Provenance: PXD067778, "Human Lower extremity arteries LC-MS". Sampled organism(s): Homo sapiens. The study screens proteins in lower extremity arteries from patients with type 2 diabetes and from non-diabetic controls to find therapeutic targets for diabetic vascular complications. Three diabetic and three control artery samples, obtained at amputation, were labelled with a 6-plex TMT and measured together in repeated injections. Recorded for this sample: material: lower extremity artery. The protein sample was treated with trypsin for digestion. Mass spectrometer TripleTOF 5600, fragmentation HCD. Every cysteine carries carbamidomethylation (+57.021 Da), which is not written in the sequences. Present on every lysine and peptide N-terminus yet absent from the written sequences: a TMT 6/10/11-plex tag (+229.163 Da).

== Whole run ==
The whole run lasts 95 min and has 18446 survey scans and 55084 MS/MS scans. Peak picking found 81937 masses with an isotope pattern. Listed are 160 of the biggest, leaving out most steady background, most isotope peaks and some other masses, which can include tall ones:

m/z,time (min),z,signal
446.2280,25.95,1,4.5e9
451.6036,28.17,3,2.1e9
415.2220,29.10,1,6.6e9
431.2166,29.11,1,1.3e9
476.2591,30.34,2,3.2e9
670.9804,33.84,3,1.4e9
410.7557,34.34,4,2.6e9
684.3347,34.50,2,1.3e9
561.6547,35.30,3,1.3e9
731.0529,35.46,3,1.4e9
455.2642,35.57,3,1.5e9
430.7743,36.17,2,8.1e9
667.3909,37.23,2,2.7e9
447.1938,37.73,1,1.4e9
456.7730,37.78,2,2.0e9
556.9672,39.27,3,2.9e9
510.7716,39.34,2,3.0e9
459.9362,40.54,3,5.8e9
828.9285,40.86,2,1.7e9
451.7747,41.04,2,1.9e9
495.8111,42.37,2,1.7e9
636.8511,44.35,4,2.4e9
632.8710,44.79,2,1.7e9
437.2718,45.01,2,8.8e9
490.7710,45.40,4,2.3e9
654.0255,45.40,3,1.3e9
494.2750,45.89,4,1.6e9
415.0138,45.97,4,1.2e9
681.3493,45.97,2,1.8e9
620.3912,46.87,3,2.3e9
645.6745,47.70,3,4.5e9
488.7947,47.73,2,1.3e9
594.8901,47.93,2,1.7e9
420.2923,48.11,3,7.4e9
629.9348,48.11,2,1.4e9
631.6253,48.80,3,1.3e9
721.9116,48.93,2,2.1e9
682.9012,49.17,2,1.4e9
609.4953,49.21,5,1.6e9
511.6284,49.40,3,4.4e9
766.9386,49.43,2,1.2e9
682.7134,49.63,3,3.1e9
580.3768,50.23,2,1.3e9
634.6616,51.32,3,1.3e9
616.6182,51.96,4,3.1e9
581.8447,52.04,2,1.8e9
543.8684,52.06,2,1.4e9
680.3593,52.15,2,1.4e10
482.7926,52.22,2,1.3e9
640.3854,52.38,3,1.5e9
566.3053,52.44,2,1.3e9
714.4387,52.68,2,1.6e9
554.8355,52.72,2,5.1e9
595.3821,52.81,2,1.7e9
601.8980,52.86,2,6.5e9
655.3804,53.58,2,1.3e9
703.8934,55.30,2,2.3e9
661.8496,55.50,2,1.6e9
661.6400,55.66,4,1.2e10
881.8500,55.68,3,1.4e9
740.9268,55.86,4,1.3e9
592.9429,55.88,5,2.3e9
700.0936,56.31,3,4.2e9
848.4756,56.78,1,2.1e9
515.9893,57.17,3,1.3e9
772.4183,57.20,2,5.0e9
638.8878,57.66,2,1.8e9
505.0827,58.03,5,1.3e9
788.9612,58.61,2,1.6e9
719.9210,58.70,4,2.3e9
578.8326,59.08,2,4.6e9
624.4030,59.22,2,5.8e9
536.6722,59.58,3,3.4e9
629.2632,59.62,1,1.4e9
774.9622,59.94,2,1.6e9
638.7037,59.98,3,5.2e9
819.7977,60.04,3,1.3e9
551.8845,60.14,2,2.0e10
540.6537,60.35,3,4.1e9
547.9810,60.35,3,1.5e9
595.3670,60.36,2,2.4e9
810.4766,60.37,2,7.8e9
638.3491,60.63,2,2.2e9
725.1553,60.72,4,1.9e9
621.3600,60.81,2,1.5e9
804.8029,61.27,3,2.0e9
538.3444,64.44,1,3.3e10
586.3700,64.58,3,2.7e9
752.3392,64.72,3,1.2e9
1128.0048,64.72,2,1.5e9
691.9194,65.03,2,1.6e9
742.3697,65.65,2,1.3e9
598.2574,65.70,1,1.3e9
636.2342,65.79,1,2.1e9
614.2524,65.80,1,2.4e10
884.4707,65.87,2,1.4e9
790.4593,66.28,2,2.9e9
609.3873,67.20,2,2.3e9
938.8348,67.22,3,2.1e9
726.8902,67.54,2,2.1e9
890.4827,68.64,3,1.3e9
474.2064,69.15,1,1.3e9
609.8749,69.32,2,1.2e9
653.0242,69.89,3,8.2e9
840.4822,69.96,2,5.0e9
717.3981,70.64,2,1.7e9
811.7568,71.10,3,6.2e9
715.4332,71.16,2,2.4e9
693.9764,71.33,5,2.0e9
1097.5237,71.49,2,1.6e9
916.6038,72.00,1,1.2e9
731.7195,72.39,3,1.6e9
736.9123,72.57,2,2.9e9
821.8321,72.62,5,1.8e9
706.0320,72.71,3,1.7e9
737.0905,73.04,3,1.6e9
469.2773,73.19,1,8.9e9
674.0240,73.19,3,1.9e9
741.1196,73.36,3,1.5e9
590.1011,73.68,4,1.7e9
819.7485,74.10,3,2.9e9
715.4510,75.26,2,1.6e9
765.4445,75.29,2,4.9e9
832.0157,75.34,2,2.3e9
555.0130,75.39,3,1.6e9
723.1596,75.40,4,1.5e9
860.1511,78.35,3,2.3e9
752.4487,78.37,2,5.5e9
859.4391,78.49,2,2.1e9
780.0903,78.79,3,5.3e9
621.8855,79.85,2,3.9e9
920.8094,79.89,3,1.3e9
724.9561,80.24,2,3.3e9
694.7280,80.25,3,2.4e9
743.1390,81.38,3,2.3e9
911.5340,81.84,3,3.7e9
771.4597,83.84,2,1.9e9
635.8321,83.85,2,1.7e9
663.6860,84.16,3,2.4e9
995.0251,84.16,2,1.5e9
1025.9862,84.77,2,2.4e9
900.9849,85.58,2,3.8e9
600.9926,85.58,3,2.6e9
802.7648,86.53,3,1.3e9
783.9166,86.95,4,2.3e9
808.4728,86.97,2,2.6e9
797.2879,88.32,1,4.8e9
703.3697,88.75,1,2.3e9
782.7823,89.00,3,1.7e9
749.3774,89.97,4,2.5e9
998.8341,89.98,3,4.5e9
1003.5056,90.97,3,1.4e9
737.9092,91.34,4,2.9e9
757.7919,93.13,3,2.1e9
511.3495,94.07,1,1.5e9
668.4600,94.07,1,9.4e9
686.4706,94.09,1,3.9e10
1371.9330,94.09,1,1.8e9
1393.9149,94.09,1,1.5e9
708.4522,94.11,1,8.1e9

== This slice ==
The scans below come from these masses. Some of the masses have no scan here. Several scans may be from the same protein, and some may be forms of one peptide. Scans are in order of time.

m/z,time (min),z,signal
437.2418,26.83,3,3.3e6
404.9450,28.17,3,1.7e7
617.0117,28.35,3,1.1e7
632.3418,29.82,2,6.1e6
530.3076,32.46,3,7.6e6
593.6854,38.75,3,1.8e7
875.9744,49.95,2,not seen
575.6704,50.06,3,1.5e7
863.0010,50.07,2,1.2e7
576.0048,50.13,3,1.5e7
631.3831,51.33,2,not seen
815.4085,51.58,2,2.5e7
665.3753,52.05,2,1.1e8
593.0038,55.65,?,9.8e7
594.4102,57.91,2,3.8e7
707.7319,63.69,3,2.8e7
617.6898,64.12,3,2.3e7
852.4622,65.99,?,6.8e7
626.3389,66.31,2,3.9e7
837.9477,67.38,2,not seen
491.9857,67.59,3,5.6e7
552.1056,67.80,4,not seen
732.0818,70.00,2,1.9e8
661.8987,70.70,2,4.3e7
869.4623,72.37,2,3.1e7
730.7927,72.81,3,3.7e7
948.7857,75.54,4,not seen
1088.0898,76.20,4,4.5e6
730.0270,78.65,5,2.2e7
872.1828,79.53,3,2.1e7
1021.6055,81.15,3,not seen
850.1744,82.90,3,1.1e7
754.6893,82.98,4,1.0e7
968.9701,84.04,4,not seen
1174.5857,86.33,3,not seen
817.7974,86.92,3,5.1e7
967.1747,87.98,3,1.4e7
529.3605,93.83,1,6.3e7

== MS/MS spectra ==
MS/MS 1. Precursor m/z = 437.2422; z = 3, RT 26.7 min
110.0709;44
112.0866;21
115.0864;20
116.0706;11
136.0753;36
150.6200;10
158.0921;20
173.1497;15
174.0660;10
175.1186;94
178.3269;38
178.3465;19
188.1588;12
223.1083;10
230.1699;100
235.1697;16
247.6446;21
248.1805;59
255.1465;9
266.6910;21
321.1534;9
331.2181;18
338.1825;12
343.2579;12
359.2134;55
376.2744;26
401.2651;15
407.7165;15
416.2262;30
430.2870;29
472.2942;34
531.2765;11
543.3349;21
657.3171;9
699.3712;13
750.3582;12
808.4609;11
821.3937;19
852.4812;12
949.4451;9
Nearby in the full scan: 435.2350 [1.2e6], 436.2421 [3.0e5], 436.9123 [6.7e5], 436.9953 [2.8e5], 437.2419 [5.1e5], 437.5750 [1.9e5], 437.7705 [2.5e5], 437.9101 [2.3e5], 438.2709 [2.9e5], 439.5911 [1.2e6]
Identified fragments:
175.1186  y1+ +R
338.1825  y2+ +Y
247.6446  y3++ +R
359.2134  b1+ +E
472.2942  b2+ +I
543.3349  b3+ +A
158.0921  y1-NH3+
321.1534  y2-NH3+
750.3582  y6-NH3+
821.3937  y7-NH3+
331.2181  a1+
112.0866  immonium R-NH3
136.0753  immonium Y
230.1699  whole tag
Match: EIAASDRYR
Match confidence: almost certain
Protein: Titin (TTN, Q8WZ42)

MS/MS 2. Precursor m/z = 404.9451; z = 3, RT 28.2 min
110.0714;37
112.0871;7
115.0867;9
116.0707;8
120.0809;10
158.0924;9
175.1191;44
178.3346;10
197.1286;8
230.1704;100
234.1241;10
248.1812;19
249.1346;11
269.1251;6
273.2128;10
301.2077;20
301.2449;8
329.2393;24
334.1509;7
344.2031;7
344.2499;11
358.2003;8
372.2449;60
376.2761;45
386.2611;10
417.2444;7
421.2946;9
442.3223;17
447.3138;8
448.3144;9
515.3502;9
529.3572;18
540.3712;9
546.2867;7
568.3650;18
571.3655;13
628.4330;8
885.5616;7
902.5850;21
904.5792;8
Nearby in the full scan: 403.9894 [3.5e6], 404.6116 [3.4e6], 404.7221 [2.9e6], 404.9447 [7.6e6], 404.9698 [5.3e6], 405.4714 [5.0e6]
Identified fragments:
175.1191  y1+ +R
421.2946  y5++
301.2077  b1+ +A
372.2449  b2+ +A
568.3650  b4+ +PV
158.0924  y1-NH3+
515.3502  y2-NH3+
628.4330  y3-NH3+
273.2128  a1+
344.2499  a2+
540.3712  a4+
112.0871  immonium R-NH3
230.1704  whole tag
Match: AAPVIKR
Match confidence: highly likely
Protein: Titin (TTN, Q8WZ42)

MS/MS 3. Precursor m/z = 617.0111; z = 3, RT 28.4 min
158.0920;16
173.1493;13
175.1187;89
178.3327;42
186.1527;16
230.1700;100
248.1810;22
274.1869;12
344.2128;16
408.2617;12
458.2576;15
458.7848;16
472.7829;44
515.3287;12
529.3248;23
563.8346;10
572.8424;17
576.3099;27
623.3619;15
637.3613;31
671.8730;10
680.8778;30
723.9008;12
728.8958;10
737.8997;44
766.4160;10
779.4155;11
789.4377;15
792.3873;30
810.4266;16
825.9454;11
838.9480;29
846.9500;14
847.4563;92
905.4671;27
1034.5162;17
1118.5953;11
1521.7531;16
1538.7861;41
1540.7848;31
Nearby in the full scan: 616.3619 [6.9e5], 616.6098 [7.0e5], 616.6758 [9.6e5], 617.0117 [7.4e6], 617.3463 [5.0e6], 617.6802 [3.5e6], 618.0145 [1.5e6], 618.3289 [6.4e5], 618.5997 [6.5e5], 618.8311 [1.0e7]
Identified fragments:
175.1187  y1+ +R
274.1869  y2+ +V
576.3099  y5+ +SNT
792.3873  y7+ +SE
905.4671  y8+ +L
1034.5162  y9+ +E
344.2128  b1+ +N
458.2576  b2+ +N
408.2617  b3++ +K
472.7829  b4++ +E
529.3248  b5++ +L
572.8424  b6++ +S
637.3613  b7++ +E
680.8778  b8++ +S
737.8997  b9++ +N
158.0920  y1-NH3+
563.8346  b6-H2O++
671.8730  b8-H2O++
728.8958  b9-H2O++
779.4155  b10-H2O++
230.1700  whole tag
Match: NNKELSESNTVR
Match confidence: almost certain
Protein: Titin (TTN, Q8WZ42)

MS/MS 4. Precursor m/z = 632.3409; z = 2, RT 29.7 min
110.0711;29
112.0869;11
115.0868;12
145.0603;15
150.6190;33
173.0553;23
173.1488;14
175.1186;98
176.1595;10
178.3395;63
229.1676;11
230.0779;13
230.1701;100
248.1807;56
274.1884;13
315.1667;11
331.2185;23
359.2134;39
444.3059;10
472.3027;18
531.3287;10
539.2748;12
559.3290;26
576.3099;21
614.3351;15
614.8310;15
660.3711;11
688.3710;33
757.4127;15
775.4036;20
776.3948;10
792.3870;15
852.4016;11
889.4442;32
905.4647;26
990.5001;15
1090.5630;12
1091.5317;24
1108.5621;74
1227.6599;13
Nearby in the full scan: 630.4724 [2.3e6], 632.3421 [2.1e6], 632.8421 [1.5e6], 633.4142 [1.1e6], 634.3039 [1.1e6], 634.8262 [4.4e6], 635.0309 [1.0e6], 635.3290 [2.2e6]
Relative to scan 3, the neutral mass is about 585.34 Da lighter. The peaks in common include scan 3's y1+, y2+, y5+, y7+ and y8+.
Identified fragments:
175.1186  y1+ +R
274.1884  y2+ +V
576.3099  y5+ +SNT
792.3870  y7+ +SE
905.4647  y8+ +L
359.2134  b1+ +E
472.3027  b2+ +L
559.3290  b3+ +S
688.3710  b4+ +E
775.4036  b5+ +S
889.4442  b6+ +N
990.5001  b7+ +T
331.2185  a1+
444.3059  a2+
531.3287  a3+
315.1667  int. NTV
112.0869  immonium R-NH3
230.1701  whole tag
Match: ELSESNTVR
Match confidence: almost certain
Protein: Titin (TTN, Q8WZ42)

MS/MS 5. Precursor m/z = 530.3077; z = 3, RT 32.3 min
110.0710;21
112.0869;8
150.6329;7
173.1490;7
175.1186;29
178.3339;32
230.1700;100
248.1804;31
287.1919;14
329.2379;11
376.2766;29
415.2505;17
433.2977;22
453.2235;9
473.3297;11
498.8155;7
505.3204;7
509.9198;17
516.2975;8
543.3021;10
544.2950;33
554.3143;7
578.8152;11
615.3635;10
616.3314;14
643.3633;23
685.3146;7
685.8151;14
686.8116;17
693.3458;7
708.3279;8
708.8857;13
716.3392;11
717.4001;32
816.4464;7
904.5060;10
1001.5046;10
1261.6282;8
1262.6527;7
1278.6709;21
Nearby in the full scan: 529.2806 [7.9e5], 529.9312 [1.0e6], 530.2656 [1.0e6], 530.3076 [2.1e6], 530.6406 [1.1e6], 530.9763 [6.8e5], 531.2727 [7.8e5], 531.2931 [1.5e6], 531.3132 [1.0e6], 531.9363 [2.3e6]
Identified fragments:
376.2766  y1+ +K
433.2977  y2+ +G
287.1919  b1+ +G
415.2505  b2+ +Q
544.2950  b3+ +E
643.3633  b4+ +V
578.8152  b8++
816.4464  y5-NH3+
516.2975  a3+
615.3635  a4+
112.0869  immonium R-NH3
230.1700  whole tag
Match: GQEVIREDGK
Match confidence: almost certain
Protein: Titin (TTN, Q8WZ42)

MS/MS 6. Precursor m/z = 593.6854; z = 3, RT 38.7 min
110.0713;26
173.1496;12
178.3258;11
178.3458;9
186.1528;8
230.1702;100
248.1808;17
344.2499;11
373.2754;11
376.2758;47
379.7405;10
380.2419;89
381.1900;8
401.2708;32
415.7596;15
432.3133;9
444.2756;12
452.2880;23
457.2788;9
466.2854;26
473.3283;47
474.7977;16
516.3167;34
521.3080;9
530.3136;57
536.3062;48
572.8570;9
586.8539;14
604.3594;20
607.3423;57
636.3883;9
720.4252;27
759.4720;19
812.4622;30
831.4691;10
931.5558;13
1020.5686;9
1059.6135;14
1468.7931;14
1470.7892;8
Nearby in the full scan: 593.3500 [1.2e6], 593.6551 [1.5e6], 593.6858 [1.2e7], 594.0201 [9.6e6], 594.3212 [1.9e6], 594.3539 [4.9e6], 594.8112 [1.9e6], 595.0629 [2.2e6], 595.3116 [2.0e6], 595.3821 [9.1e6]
Identified fragments:
376.2758  y1+ +K
536.3062  y2+ +C
607.3423  y3+ +A
720.4252  y4+ +L
1020.5686  y7+ +ATQ
759.4720  b3+ +KGD
380.2419  b3++
415.7596  b4++ +A
931.5558  b5+ +T
466.2854  b5++
1059.6135  b6+ +Q
530.3136  b6++
586.8539  b7++ +L
831.4691  y5-NH3+
457.2788  b5-H2O++
521.3080  b6-H2O++
230.1702  whole tag
Match: KGDATQLACK
Match confidence: almost certain
Protein: Titin (TTN, Q8WZ42)

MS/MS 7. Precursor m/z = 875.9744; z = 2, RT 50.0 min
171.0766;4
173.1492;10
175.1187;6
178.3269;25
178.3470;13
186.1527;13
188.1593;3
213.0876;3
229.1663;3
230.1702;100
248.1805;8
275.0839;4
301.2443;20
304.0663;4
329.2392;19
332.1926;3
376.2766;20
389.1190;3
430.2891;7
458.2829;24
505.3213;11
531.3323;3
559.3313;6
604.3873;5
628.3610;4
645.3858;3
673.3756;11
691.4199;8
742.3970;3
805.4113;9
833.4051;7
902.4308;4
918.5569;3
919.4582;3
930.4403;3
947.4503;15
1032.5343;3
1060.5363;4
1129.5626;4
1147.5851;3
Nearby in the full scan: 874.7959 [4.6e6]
Identified fragments:
376.2766  y1+ +K
505.3213  y2+ +E
604.3873  y3+ +V
691.4199  y4+ +S
918.5569  y6+ +NL
329.2392  b1+ +V
458.2829  b2+ +E
559.3313  b3+ +T
673.3756  b4+ +N
833.4051  b5+ +C
947.4503  b6+ +N
1060.5363  b7+ +L
1129.5626  b8-H2O+
301.2443  a1+
430.2891  a2+
531.3323  a3+
805.4113  a5+
919.4582  a6+
1032.5343  a7+
275.0839  int. NC
230.1702  whole tag
Match: VETNCNLSVEK
Match confidence: almost certain
Protein: Titin (TTN, Q8WZ42)

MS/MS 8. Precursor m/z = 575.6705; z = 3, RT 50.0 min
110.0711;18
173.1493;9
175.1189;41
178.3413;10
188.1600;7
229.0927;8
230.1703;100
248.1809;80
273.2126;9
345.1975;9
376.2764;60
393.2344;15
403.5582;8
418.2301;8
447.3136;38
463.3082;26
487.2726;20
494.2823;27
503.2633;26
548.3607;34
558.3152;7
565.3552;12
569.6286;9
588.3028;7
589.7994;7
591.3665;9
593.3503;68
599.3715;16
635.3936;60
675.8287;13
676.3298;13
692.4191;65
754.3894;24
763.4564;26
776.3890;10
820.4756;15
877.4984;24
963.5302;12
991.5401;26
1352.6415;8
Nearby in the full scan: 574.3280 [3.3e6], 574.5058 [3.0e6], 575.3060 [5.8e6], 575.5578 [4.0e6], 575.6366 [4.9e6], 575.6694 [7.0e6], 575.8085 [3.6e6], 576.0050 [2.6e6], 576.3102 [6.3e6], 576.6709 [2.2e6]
Identified fragments:
376.2764  y1+ +K
447.3136  y2+ +A
548.3607  y3+ +T
635.3936  y4+ +S
393.2344  b1+ +Y
494.2823  b2+ +T
593.3503  b3+ +V
692.4191  b4+ +V
763.4564  b5+ +A
820.4756  b6+ +G
877.4984  b7+ +G
991.5401  b8+ +N
558.3152  y10-NH3++
565.3552  a3+
229.0927  int. GGN
230.1703  whole tag
Match: YTVVAGGNVSTAK
Match confidence: almost certain
Protein: Titin (TTN, Q8WZ42)

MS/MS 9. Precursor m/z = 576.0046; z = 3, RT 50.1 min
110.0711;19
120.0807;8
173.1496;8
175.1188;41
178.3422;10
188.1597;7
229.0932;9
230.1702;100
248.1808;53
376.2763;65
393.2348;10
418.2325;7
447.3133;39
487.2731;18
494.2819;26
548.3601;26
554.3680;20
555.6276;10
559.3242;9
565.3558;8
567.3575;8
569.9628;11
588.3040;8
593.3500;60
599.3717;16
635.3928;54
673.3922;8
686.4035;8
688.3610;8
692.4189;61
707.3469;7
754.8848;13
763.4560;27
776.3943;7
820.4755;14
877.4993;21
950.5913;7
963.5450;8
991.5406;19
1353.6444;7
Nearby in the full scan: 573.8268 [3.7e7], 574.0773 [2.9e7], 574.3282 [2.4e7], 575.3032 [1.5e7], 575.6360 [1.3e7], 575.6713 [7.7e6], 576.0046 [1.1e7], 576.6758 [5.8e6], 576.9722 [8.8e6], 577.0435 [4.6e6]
Identified fragments:
376.2763  y1+ +K
447.3133  y2+ +A
548.3601  y3+ +T
635.3928  y4+ +S
393.2348  b1+ +Y
494.2819  b2+ +T
593.3500  b3+ +V
692.4189  b4+ +V
763.4560  b5+ +A
820.4755  b6+ +G
877.4993  b7+ +G
991.5406  b8+ +N
565.3558  a3+
963.5450  a8+
229.0932  int. GGN
230.1702  whole tag
Match: YTVVAGGNVSTAK selected as M+1
Match confidence: almost certain
Protein: Titin (TTN, Q8WZ42)

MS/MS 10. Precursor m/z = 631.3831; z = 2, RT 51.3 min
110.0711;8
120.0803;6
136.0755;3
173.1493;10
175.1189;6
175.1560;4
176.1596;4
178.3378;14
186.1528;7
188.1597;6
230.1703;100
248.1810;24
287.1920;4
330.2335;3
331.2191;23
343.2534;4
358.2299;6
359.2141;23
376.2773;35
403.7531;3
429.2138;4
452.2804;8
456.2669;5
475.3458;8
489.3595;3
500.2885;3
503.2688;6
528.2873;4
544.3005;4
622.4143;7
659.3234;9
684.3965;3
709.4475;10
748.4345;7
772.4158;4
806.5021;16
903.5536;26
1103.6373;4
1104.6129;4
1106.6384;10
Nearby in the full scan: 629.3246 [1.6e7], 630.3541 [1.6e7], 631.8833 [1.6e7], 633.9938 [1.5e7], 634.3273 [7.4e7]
Identified fragments:
376.2773  y1+ +K
475.3458  y2+ +V
622.4143  y3+ +F
709.4475  y4+ +S
806.5021  y5+ +P
403.7531  y5++
903.5536  y6+ +P
452.2804  y6++
359.2141  b1+ +E
456.2669  b2+ +P
331.2191  a1+
429.2138  int. PPSF
528.2873  int. PPSFV
120.0803  immonium F
230.1703  whole tag
Match: EPPSFVK
Match confidence: almost certain
Protein: Titin (TTN, Q8WZ42)

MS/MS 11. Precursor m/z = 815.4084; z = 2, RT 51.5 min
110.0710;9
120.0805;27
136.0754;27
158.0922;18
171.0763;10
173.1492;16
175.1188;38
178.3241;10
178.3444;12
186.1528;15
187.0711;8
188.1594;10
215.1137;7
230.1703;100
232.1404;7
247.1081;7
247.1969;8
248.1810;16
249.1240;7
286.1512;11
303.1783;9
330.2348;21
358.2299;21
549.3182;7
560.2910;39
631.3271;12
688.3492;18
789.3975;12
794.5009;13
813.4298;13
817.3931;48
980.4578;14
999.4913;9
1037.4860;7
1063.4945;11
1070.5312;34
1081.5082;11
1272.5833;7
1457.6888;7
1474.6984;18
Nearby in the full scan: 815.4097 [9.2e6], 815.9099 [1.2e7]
Identified fragments:
175.1188  y1+ +R
232.1404  y2+ +G
303.1783  y3+ +A
549.3182  y5+ +FV
813.4298  y7+ +YT
999.4913  y9+ +GE
1070.5312  y10+ +A
1272.5833  y12+ +SD
358.2299  b1+ +Q
560.2910  b3+ +SD
631.3271  b4+ +A
688.3492  b5+ +G
817.3931  b6+ +E
980.4578  b7+ +Y
1081.5082  b8+ +T
158.0922  y1-NH3+
215.1137  y2-NH3+
286.1512  y3-NH3+
1063.4945  b8-H2O+
330.2348  a1+
789.3975  a6+
187.0711  int. DA
249.1240  int. TF
120.0805  immonium F
136.0754  immonium Y
230.1703  whole tag
Match: QSDAGEYTFVAGR
Match confidence: almost certain
Protein: Titin (TTN, Q8WZ42)

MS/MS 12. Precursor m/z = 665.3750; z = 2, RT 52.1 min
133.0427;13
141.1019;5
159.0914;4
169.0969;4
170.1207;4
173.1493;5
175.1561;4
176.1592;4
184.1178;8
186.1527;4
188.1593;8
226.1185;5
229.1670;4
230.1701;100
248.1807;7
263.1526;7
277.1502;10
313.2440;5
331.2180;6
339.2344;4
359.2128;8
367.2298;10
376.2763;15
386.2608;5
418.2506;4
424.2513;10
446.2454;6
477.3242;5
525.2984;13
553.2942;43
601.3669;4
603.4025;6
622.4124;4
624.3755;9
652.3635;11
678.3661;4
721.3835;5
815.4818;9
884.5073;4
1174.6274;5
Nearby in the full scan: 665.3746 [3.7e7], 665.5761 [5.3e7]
Identified fragments:
376.2763  y1+ +K
477.3242  y2+ +T
884.5073  y5+ +PYF
359.2128  b1+ +E
446.2454  b2+ +S
331.2180  a1+
418.2506  a2+
230.1701  whole tag
Match: ESPYFTK
Match confidence: highly likely
Protein: Titin (TTN, Q8WZ42)

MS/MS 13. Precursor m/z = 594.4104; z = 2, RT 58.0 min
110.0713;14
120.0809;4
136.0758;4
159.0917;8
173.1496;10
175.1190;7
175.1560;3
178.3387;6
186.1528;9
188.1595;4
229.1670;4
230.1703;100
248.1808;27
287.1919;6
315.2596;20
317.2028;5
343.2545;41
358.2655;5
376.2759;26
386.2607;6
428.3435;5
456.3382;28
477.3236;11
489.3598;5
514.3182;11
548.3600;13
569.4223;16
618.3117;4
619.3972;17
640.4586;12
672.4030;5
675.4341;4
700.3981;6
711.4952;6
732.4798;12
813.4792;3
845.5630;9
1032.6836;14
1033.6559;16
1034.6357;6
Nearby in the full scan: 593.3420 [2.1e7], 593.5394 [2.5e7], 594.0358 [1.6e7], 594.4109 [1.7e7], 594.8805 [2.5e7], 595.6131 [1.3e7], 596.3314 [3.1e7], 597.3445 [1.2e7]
Identified fragments:
376.2759  y1+ +K
477.3236  y2+ +T
548.3600  y3+ +A
619.3972  y4+ +A
732.4798  y5+ +I
845.5630  y6+ +I
343.2545  b1+ +L
456.3382  b2+ +I
569.4223  b3+ +I
640.4586  b4+ +A
711.4952  b5+ +A
358.2655  y1-H2O+
315.2596  a1+
428.3435  a2+
230.1703  whole tag
Match: LIIAATK
Match confidence: almost certain
Protein: Titin (TTN, Q8WZ42)

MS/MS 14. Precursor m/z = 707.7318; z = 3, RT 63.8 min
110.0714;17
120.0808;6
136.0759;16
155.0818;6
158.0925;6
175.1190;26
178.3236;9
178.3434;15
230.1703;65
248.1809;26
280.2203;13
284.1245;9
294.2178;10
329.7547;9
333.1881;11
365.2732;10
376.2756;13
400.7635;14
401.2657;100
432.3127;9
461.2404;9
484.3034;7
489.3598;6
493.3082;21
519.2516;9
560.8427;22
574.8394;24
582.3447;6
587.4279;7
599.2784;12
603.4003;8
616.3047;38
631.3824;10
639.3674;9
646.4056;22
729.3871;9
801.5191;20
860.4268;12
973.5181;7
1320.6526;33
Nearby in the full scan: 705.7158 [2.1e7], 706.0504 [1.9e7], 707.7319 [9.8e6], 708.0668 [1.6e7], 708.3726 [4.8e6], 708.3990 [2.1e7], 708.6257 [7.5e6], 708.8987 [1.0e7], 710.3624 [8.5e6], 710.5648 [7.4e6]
Identified fragments:
175.1190  y1+ +R
333.1881  y3+ +SA
519.2516  y5+ +GE
616.3047  y6+ +P
729.3871  y7+ +L
860.4268  y8+ +M
973.5181  y9+ +L
1320.6526  y12+ +PSY
587.4279  b1+ +K
294.2178  b1++
801.5191  b3+ +VD
401.2657  b3++
493.3082  b5++ +PS
574.8394  b6++ +Y
631.3824  b7++ +L
158.0925  y1-NH3+
599.2784  y6-NH3+
484.3034  b5-H2O++
155.0818  int. PG
284.1245  int. PGE
461.2404  int. PSYL
136.0759  immonium Y
230.1703  whole tag
Match: KVDPSYLMLPGESAR
Match confidence: almost certain
Protein: Titin (TTN, Q8WZ42)

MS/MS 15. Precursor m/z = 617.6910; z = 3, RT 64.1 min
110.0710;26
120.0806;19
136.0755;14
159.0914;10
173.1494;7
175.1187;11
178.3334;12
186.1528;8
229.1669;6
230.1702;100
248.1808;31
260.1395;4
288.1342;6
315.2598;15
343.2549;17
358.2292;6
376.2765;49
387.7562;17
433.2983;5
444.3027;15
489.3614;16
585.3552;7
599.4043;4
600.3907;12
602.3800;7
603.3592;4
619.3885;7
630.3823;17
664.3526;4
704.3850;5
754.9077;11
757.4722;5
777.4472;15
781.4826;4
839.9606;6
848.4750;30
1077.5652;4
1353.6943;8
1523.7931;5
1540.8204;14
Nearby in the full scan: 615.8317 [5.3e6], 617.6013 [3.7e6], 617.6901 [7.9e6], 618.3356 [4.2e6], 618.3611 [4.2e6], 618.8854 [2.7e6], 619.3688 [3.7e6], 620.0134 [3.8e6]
Identified fragments:
376.2765  y1+ +K
489.3614  y2+ +I
387.7562  y4++ +RE
704.3850  y9++
754.9077  y10++ +T
343.2549  b1+ +I
444.3027  b2+ +T
630.3823  b3+ +W
777.4472  b4+ +F
1077.5652  b7+ +AND
600.3907  y3-H2O+
757.4722  y4-NH3+
315.2598  a1+
260.1395  int. TW-CO
288.1342  int. TW
120.0806  immonium F
159.0914  immonium W
230.1702  whole tag
Match: ITWFANDREIK
Match confidence: almost certain
Protein: Titin (TTN, Q8WZ42)

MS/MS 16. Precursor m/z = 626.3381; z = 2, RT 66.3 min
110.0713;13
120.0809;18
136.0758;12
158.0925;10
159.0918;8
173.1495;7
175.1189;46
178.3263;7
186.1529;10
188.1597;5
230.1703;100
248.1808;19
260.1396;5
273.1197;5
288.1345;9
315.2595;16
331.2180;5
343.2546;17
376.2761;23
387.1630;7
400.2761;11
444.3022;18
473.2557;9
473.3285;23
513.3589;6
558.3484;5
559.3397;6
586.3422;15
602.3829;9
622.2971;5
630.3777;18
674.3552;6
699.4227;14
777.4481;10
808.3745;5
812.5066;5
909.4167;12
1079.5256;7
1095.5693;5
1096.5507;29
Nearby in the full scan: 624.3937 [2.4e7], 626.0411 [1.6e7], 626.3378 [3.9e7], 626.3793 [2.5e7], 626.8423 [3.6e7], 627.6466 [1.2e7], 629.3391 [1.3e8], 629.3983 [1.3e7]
Compared with scan 15, the neutral mass is about 599.39 Da lighter. The peaks in common include scan 15's b1+, b2+, b3+ and b4+.
Identified fragments:
175.1189  y1+ +R
622.2971  y5+
808.3745  y6+ +W
909.4167  y7+ +T
343.2546  b1+ +I
444.3022  b2+ +T
630.3777  b3+ +W
777.4481  b4+ +F
158.0925  y1-NH3+
273.1197  y2-NH3+
387.1630  y3-NH3+
315.2595  a1+
602.3829  a3+
120.0809  immonium F
159.0918  immonium W
230.1703  whole tag
Match: ITWFANDR
Match confidence: almost certain
Protein: Titin (TTN, Q8WZ42)

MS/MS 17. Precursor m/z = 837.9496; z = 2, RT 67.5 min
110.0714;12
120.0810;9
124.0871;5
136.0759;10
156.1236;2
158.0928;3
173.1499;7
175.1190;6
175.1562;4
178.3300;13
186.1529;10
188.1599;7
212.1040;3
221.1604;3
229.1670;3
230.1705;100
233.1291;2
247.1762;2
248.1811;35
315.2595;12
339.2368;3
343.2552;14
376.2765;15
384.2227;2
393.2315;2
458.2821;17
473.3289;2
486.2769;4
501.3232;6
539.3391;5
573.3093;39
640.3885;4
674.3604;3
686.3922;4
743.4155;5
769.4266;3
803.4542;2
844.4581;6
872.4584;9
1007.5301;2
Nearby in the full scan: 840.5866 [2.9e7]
Identified fragments:
376.2765  y1+ +K
539.3391  y2+ +Y
640.3885  y3+ +T
803.4542  y4+ +Y
343.2552  b1+ +L
458.2821  b2+ +D
573.3093  b3+ +D
686.3922  b4+ +I
743.4155  b5+ +G
872.4584  b6+ +E
315.2595  a1+
844.4581  a6+
136.0759  immonium Y
230.1705  whole tag
Match: LDDIGEYTYK
Match confidence: highly likely
Protein: Titin (TTN, Q8WZ42)

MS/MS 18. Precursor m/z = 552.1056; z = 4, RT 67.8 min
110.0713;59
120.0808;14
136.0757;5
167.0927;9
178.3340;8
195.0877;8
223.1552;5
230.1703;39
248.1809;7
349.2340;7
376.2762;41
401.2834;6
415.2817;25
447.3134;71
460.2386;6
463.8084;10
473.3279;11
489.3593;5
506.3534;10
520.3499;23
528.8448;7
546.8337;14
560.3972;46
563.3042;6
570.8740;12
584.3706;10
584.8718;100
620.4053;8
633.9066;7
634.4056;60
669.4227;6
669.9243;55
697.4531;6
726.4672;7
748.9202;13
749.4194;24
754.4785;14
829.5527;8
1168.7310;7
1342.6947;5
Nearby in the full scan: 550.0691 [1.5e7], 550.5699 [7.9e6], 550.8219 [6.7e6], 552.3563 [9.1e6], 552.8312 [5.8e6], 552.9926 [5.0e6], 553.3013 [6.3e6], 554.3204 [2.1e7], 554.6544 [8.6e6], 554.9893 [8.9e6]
Identified fragments:
376.2762  y1+ +K
447.3134  y2+ +A
560.3972  y3+ +L
697.4531  y4+ +H
349.2340  y4++
754.4785  y5+ +G
829.5527  b3+ +KIE
415.2817  b3++
463.8084  b4++ +P
520.3499  b5++ +L
1168.7310  b6+ +E
584.8718  b6++
634.4056  b7++ +V
669.9243  b8++ +A
726.4672  b9++ +L
167.0927  int. GH-CO
195.0877  int. GH
110.0713  immonium H
230.1703  whole tag
Match: KIEPLEVALGHLAK
Match confidence: almost certain
Protein: Titin (TTN, Q8WZ42)

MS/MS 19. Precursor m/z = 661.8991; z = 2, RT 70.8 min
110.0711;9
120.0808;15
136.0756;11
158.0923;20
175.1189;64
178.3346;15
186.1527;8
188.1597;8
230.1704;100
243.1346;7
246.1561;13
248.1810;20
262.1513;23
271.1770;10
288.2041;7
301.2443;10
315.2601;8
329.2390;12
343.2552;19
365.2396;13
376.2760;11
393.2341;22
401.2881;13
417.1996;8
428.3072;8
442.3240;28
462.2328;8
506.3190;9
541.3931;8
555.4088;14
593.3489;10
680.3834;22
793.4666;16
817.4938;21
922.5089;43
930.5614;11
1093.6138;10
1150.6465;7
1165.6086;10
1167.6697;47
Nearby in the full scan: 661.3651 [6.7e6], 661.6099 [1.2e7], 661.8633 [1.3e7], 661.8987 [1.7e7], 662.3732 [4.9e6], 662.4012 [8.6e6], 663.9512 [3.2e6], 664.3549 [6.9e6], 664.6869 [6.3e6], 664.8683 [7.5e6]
Identified fragments:
175.1189  y1+ +R
288.2041  y2+ +L
401.2881  y3+ +I
930.5614  y8+
393.2341  b1+ +Y
506.3190  b2+ +I
593.3489  b3+ +S
680.3834  b4+ +S
793.4666  b5+ +L
922.5089  b6+ +E
158.0923  y1-NH3+
271.1770  y2-NH3+
365.2396  a1+
243.1346  int. LE
417.1996  int. SSLE
136.0756  immonium Y
230.1704  whole tag
Match: YISSLEILR
Match confidence: almost certain
Protein: Titin (TTN, Q8WZ42)

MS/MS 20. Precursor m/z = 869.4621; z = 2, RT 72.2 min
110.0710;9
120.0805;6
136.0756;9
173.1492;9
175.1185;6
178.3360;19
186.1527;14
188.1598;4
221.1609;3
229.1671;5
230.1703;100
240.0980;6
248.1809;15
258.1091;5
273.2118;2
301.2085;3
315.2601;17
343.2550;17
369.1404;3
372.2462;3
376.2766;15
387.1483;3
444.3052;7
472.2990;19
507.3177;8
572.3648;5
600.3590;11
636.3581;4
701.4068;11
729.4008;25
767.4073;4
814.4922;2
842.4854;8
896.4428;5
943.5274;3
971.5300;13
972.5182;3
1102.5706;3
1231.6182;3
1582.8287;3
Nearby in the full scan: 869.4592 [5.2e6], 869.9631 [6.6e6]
Identified fragments:
376.2766  y1+ +K
507.3177  y2+ +M
636.3581  y3+ +E
767.4073  y4+ +M
896.4428  y5+ +E
343.2550  b1+ +I
472.2990  b2+ +E
600.3590  b3+ +Q
729.4008  b4+ +E
842.4854  b5+ +I
971.5300  b6+ +E
1102.5706  b7+ +M
1231.6182  b8+ +E
315.2601  a1+
444.3052  a2+
572.3648  a3+
701.4068  a4+
814.4922  a5+
943.5274  a6+
240.0980  int. EQ-H2O
258.1091  int. EQ
230.1703  whole tag
Match: IEQEIEMEMK
Match confidence: almost certain
Protein: Titin (TTN, Q8WZ42)

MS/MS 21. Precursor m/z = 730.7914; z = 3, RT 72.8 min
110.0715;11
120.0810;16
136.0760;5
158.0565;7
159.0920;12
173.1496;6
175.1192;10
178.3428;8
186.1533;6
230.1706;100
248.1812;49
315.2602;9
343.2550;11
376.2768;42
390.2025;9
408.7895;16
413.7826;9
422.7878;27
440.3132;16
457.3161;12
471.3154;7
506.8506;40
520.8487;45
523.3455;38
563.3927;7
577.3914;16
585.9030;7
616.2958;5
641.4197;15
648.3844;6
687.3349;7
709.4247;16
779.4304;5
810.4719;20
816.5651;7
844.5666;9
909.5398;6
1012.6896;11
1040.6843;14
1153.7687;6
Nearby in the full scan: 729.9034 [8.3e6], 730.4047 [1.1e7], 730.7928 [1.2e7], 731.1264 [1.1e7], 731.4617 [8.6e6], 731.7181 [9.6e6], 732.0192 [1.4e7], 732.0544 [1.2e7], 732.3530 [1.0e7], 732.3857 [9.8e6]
Identified fragments:
376.2768  y1+ +K
523.3455  y2+ +F
709.4247  y3+ +W
810.4719  y4+ +T
909.5398  y5+ +V
343.2550  b1+ +L
844.5666  b4+ +KGS
422.7878  b4++
471.3154  b5++ +P
1040.6843  b6+ +V
520.8487  b6++
1153.7687  b7+ +I
577.3914  b7++
641.4197  b8++ +Q
413.7826  b4-H2O++
315.2602  a1+
1012.6896  a6+
120.0810  immonium F
159.0920  immonium W
230.1706  whole tag
Match: LKGSPVIQVTWFK
Match confidence: almost certain
Protein: Titin (TTN, Q8WZ42)

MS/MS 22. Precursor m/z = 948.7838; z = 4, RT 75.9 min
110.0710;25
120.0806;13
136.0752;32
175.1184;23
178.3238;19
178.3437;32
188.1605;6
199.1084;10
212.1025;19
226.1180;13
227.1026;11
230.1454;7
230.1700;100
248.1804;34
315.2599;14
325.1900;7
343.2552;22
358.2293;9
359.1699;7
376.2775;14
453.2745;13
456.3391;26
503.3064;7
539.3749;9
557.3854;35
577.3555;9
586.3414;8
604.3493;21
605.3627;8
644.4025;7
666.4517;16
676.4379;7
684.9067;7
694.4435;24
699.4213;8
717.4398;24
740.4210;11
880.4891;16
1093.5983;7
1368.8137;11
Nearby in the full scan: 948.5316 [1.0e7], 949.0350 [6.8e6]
Identified fragments:
175.1184  y1+ +R
1368.8137  y11+
684.9067  y11++
503.3064  b3+ +SSV
604.3493  b4+ +T
717.4398  b5+ +L
880.4891  b6+ +Y
1093.5983  b8+ +VN
740.4210  y12-NH3++
586.3414  b4-H2O+
699.4213  b5-H2O+
136.0752  immonium Y
230.1700  whole tag
Match: SSVTLYVNAPEPPQVLQELQPVTVQSGKPAR selected as M+1
Match confidence: about even
Protein: Titin (TTN, Q8WZ42), if the peptide is right

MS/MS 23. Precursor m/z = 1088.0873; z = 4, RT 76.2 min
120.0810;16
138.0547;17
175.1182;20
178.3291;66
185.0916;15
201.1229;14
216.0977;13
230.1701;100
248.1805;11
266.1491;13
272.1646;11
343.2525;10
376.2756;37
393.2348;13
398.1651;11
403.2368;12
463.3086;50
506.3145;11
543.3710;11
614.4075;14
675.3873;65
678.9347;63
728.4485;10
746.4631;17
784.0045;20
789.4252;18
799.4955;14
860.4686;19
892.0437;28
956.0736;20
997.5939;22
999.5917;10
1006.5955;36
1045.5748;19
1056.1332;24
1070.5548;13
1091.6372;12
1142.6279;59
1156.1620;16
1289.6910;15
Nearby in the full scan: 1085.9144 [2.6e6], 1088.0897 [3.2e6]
Identified fragments:
376.2756  y1+ +K
463.3086  y2+ +S
675.3873  y4+ +PD
789.4252  y5+ +N
860.4686  y6+ +A
343.2525  b1+ +L
543.3710  b3+ +TV
614.4075  b4+ +A
728.4485  b6+ +GG
799.4955  b7+ +A
999.5917  b9+ +IS
678.9347  b10++ +K
784.0045  b12++ +PL
892.0437  b14++ +TD
956.0736  b15++ +Q
1006.5955  b16++ +T
1056.1332  b17++ +V
1091.6372  b18++ +A
1156.1620  b19++ +E
1070.5548  y8-H2O+
997.5939  b16-H2O++
201.1229  int. TV
216.0977  int. SQ
398.1651  int. ANPD
120.0810  immonium F
230.1701  whole tag
Match: LTVAGGAISKPLTDQTVAESQEAVFECEVANPDSK
Match confidence: highly likely
Protein: Titin (TTN, Q8WZ42)

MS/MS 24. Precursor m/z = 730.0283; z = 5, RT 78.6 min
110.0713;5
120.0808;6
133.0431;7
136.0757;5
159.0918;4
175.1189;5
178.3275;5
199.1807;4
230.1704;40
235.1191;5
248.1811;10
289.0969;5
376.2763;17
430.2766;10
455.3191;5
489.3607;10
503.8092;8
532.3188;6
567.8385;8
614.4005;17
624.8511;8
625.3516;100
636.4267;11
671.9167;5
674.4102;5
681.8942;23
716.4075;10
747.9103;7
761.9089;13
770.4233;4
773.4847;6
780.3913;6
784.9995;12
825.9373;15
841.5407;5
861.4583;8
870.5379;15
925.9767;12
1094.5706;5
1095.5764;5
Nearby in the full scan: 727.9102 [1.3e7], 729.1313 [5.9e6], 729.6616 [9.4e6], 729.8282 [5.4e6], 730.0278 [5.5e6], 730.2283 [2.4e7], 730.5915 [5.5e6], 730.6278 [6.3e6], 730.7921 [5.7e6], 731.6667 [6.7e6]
Identified fragments:
376.2763  y1+ +K
489.3607  y2+ +I
636.4267  y3+ +F
773.4847  y4+ +H
870.5379  y5+ +P
614.4005  y6++ +K
671.9167  y7++ +D
784.9995  y9++ +II
841.5407  y10++ +I
430.2766  b4++
503.8092  b5++ +F
532.3188  b6++ +G
567.8385  b7++ +A
625.3516  b8++ +D
681.8942  b9++ +I
761.9089  b10++ +C
825.9373  b11++ +Q
861.4583  b12++ +A
925.9767  b13++ +E
235.1191  int. PH
289.0969  int. CQ
455.3191  int. KP
110.0713  immonium H
120.0808  immonium F
133.0431  immonium C(cam)
230.1704  whole tag
Match: ASNKFGADICQAELIIIDKPHFIK selected as M+1
Match confidence: almost certain
Protein: Titin (TTN, Q8WZ42)

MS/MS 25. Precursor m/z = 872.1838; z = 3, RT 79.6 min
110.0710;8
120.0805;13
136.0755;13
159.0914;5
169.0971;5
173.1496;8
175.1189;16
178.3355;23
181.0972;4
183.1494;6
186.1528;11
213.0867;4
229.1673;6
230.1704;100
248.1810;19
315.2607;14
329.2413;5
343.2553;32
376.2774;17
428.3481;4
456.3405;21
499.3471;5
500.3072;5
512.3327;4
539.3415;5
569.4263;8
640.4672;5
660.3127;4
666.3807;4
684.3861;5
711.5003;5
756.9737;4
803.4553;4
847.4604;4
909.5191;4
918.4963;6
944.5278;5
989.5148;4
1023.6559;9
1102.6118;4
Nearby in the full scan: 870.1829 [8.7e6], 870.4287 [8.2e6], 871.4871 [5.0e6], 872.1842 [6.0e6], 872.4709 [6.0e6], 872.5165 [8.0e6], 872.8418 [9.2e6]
Relative to scan 17, the neutral mass is about 939.64 Da heavier. The peaks in common include that scan's b1+, y1+, y2+ and y4+.
Identified fragments:
376.2774  y1+ +K
539.3415  y2+ +Y
803.4553  y4+ +YT
989.5148  y6+ +GE
1102.6118  y7+ +I
343.2553  b1+ +L
456.3405  b2+ +I
569.4263  b3+ +I
640.4672  b4+ +A
711.5003  b5+ +A
756.9737  b10++
315.2607  a1+
428.3481  a2+
136.0755  immonium Y
230.1704  whole tag
Match: LIIAATKLDDIGEYTYK
Match confidence: almost certain
Protein: Titin (TTN, Q8WZ42)

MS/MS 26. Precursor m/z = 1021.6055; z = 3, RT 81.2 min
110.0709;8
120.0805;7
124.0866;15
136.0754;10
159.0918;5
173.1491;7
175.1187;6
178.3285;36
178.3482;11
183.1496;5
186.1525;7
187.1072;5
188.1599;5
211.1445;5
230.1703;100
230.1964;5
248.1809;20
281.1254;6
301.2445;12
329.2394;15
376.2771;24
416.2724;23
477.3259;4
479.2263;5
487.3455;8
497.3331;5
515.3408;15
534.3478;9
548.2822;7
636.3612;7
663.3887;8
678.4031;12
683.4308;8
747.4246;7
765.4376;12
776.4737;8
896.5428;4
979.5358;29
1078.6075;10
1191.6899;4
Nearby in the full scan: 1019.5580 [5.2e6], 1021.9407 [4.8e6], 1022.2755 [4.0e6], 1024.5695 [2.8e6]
Identified fragments:
376.2771  y1+ +K
477.3259  y2+ +T
534.3478  y3+ +G
663.3887  y4+ +E
776.4737  y5+ +I
329.2394  b1+ +V
416.2724  b2+ +S
515.3408  b3+ +V
678.4031  b4+ +Y
765.4376  b5+ +S
979.5358  b7+ +VD
1078.6075  b8+ +V
1191.6899  b9+ +I
497.3331  b3-H2O+
747.4246  b5-H2O+
301.2445  a1+
487.3455  a3+
183.1496  int. PL-CO
187.1072  int. SV
211.1445  int. PL
683.4308  int. PLKD
896.5428  int. PLKDVN
136.0754  immonium Y
230.1703  whole tag
Match: VSVYSVDVITPLKDVNVIEGTK
Match confidence: almost certain
Protein: Titin (TTN, Q8WZ42)

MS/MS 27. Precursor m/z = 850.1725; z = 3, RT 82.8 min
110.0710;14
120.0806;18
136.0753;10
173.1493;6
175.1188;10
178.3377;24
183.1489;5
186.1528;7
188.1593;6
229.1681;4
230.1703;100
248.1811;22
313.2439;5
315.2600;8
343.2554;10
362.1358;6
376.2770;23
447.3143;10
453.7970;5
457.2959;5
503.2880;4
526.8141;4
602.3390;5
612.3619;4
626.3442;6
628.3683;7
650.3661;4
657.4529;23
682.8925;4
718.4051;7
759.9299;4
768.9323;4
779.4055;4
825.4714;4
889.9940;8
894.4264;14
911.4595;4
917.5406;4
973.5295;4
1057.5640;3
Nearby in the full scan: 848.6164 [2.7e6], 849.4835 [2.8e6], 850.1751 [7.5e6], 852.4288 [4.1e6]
Identified fragments:
376.2770  y1+ +K
447.3143  y2+ +A
657.4529  y4+ +PL
343.2554  b1+ +I
503.2880  b2+ +C
779.4055  b4+ +FE
894.4264  b5+ +D
626.3442  b6++ +K
682.8925  b7++ +I
718.4051  b8++ +A
768.9323  b9++ +T
825.4714  b10++ +L
889.9940  b11++ +E
759.9299  b9-H2O++
315.2600  a1+
602.3390  int. EDK
120.0806  immonium F
230.1703  whole tag
Match: ICFEDKIATLEIPLAK
Match confidence: almost certain
Protein: Titin (TTN, Q8WZ42)

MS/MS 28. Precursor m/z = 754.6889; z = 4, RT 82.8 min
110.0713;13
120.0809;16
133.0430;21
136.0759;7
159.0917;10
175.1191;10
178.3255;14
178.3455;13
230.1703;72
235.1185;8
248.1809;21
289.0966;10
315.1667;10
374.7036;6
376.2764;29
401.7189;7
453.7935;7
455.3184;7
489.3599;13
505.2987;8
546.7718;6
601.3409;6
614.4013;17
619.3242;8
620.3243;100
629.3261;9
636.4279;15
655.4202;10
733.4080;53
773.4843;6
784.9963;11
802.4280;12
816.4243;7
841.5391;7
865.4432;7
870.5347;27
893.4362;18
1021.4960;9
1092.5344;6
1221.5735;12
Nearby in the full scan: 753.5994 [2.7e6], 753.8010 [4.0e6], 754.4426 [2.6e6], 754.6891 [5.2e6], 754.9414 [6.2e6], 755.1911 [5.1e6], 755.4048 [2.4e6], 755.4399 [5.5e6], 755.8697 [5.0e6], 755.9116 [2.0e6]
Identified fragments:
376.2764  y1+ +K
489.3599  y2+ +I
636.4279  y3+ +F
773.4843  y4+ +H
870.5347  y5+ +P
614.4013  y6++ +K
784.9963  y9++ +IID
841.5391  y10++ +I
505.2987  b3+ +FGA
620.3243  b4+ +D
733.4080  b5+ +I
893.4362  b6+ +C
1021.4960  b7+ +Q
1092.5344  b8+ +A
1221.5735  b9+ +E
865.4432  a6+
235.1185  int. PH
289.0966  int. CQ
455.3184  int. KP
110.0713  immonium H
120.0809  immonium F
133.0430  immonium C(cam)
230.1703  whole tag
Match: FGADICQAELIIIDKPHFIK
Match confidence: almost certain
Protein: Titin (TTN, Q8WZ42)

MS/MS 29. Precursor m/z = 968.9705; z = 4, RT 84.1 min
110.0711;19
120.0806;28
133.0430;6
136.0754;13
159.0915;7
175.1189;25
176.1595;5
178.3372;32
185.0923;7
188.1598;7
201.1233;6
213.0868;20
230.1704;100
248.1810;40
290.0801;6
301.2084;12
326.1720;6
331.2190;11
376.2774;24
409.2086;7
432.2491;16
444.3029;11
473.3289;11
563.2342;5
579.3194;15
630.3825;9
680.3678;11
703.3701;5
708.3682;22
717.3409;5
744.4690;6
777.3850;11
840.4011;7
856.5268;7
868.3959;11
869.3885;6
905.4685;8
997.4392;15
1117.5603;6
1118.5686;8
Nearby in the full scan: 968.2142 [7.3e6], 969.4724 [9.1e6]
Identified fragments:
175.1189  y1+ +R
1117.5603  y9+
301.2084  b1+ +A
432.2491  b2+ +M
579.3194  b3+ +F
708.3682  b4+ +E
868.3959  b5+ +C
997.4392  b6+ +E
680.3678  a4+
840.4011  a5+
326.1720  int. PDI
120.0806  immonium F
133.0430  immonium C(cam)
159.0915  immonium W
230.1704  whole tag
1118.5686  y9+ isotope
Match: AMFECEVSEPDITVQWMKDDQELQITDR selected as M+1
Match confidence: more likely than not
Other possibilities: AMFECEVSEPDITVQ[Deamidated]WMKDDQELQITDR (less likely)
Protein: Titin (TTN, Q8WZ42)

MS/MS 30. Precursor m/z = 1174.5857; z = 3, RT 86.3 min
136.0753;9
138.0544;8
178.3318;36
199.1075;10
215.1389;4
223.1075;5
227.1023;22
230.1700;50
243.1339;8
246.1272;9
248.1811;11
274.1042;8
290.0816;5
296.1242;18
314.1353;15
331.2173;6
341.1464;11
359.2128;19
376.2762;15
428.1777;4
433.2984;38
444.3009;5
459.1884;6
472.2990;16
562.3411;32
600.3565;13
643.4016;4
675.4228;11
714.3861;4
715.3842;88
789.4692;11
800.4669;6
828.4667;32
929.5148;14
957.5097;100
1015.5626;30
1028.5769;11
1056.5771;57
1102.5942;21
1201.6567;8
Identified fragments:
376.2762  y1+ +K
433.2984  y2+ +G
562.3411  y3+ +E
675.4228  y4+ +I
789.4692  y5+ +N
1015.5626  y7+ +PE
1102.5942  y8+ +S
1201.6567  y9+ +V
359.2128  b1+ +E
472.2990  b2+ +L
600.3565  b3+ +Q
715.3842  b4+ +D
828.4667  b5+ +I
957.5097  b6+ +E
1056.5771  b7+ +V
331.2173  a1+
444.3009  a2+
800.4669  a5+
929.5148  a6+
1028.5769  a7+
199.1075  int. PE-CO
215.1389  int. IE-CO
227.1023  int. PE
243.1339  int. IE
274.1042  int. SGE
290.0816  int. EC
296.1242  int. PES-H2O
314.1353  int. PES
341.1464  int. PEN
428.1777  int. SPEN
136.0753  immonium Y
230.1700  whole tag
Match: ELQDIEVPESYSGELECIVSPENIEGK
Match confidence: highly likely
Protein: Titin (TTN, Q8WZ42)

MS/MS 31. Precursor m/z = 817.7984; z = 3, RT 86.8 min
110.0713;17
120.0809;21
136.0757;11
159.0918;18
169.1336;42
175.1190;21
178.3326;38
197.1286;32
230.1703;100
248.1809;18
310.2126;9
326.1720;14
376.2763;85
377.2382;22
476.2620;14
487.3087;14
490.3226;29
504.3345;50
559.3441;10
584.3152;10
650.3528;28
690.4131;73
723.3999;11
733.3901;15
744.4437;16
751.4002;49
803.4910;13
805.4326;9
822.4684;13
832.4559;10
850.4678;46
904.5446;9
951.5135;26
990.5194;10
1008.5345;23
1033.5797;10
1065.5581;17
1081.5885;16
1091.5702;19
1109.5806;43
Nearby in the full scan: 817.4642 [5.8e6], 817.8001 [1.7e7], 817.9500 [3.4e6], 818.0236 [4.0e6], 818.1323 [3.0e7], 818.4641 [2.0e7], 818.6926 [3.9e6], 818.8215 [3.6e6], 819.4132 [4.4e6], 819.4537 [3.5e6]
Identified fragments:
376.2763  y1+ +K
504.3345  y2+ +Q
690.4131  y3+ +W
803.4910  y4+ +I
904.5446  y5+ +T
1033.5797  y6+ +E
377.2382  b1+ +F
490.3226  b2+ +I
650.3528  b3+ +C
751.4002  b4+ +T
850.4678  b5+ +V
951.5135  b6+ +T
1008.5345  b7+ +G
1109.5806  b8+ +T
487.3087  y2-NH3+
733.3901  b4-H2O+
832.4559  b5-H2O+
990.5194  b7-H2O+
1091.5702  b8-H2O+
822.4684  a5+
1081.5885  a8+
169.1336  int. PV-CO
197.1286  int. PV
310.2126  int. PVI
120.0809  immonium F
159.0918  immonium W
230.1703  whole tag
Match: FICTVTGTPVIETIWQK
Match confidence: almost certain
Protein: Titin (TTN, Q8WZ42)

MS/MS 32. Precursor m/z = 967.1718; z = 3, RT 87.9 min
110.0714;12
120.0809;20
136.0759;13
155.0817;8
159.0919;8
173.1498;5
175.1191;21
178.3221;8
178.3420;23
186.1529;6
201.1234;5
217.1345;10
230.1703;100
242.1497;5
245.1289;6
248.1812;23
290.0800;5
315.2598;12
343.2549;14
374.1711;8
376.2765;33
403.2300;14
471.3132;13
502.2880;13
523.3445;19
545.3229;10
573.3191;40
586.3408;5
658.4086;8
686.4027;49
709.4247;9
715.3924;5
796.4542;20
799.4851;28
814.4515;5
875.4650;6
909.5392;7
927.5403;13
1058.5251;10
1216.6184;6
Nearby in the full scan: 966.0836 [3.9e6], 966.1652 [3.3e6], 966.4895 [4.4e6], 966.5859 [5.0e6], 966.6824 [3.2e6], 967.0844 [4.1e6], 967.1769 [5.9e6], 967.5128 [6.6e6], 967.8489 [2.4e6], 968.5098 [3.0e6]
Identified fragments:
376.2765  y1+ +K
523.3445  y2+ +F
709.4247  y3+ +W
796.4542  y4+ +S
909.5392  y5+ +I
573.3191  b4+
686.4027  b5+ +L
799.4851  b6+ +L
927.5403  b7+ +Q
1216.6184  b9+ +CE
545.3229  a4+
658.4086  a5+
155.0817  int. GP
201.1234  int. IS
217.1345  int. PF-CO
242.1497  int. LQ
245.1289  int. PF
290.0800  int. CE
374.1711  int. PFE
120.0809  immonium F
159.0919  immonium W
230.1703  whole tag
Match: GTNALLQCEVSGTGPFEISWFK
Match confidence: almost certain
Protein: Titin (TTN, Q8WZ42)

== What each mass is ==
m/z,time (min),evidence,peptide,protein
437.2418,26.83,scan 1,EIAASDRYR,TTN
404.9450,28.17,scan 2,AAPVIKR,TTN
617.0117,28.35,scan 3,NNKELSESNTVR,TTN
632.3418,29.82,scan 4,ELSESNTVR,TTN
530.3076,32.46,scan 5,GQEVIREDGK,TTN
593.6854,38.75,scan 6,KGDATQLACK,TTN
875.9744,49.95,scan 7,VETNCNLSVEK,TTN
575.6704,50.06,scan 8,YTVVAGGNVSTAK,TTN
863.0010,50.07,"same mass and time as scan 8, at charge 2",YTVVAGGNVSTAK,TTN
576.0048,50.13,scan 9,YTVVAGGNVSTAK selected as M+1,TTN
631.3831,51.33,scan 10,EPPSFVK,TTN
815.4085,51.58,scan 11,QSDAGEYTFVAGR,TTN
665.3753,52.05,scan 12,ESPYFTK,TTN
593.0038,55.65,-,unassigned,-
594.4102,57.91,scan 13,LIIAATK,TTN
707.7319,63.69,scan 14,KVDPSYLMLPGESAR,TTN
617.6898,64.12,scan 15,ITWFANDREIK,TTN
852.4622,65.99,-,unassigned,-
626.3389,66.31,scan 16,ITWFANDR,TTN
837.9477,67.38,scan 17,LDDIGEYTYK,TTN
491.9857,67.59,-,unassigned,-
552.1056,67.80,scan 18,KIEPLEVALGHLAK,TTN
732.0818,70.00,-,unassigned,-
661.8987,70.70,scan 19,YISSLEILR,TTN
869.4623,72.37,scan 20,IEQEIEMEMK,TTN
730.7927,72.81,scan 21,LKGSPVIQVTWFK,TTN
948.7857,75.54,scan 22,SSVTLYVNAPEPPQVLQELQPVTVQSGKPAR selected as M+1 (uncertain),"TTN, if the peptide is right"
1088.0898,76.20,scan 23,LTVAGGAISKPLTDQTVAESQEAVFECEVANPDSK,TTN
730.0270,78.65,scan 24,ASNKFGADICQAELIIIDKPHFIK selected as M+1,TTN
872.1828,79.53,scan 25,LIIAATKLDDIGEYTYK,TTN
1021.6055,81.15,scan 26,VSVYSVDVITPLKDVNVIEGTK,TTN
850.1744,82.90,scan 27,ICFEDKIATLEIPLAK,TTN
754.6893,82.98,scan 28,FGADICQAELIIIDKPHFIK,TTN
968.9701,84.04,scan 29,AMFECEVSEPDITVQWMKDDQELQITDR selected as M+1 (uncertain),TTN
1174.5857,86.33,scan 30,ELQDIEVPESYSGELECIVSPENIEGK,TTN
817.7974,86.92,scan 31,FICTVTGTPVIETIWQK,TTN
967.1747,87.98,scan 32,GTNALLQCEVSGTGPFEISWFK,TTN
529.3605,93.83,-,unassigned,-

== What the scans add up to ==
- Scans 1, 2, 3, 4, 5, 6, 7, 8, 9, 10, 11, 12, 13, 14, 15, 16, 17, 18, 19, 20, 21, 23, 24, 25, 26, 27, 28, 29, 30, 31 and 32: 30 peptides of Titin (TTN, Q8WZ42). These scans cover residues 2272-2298, 2440-2461, 2522-2532, 2615-2649, 2676-2692, 3075-3102, 3127-3139, 3212-3224, 3444-3453, 4381-4401, 4436-4444, 4497-4513, 4552-4575, 4619-4634, 4662-4683, 4688-4712, 4772-4793, 4887-4896, 5079-5087, 5240-5249, 5258-5268 and 5318-5324 of its 34350 residues. Scan 22 may belong here too.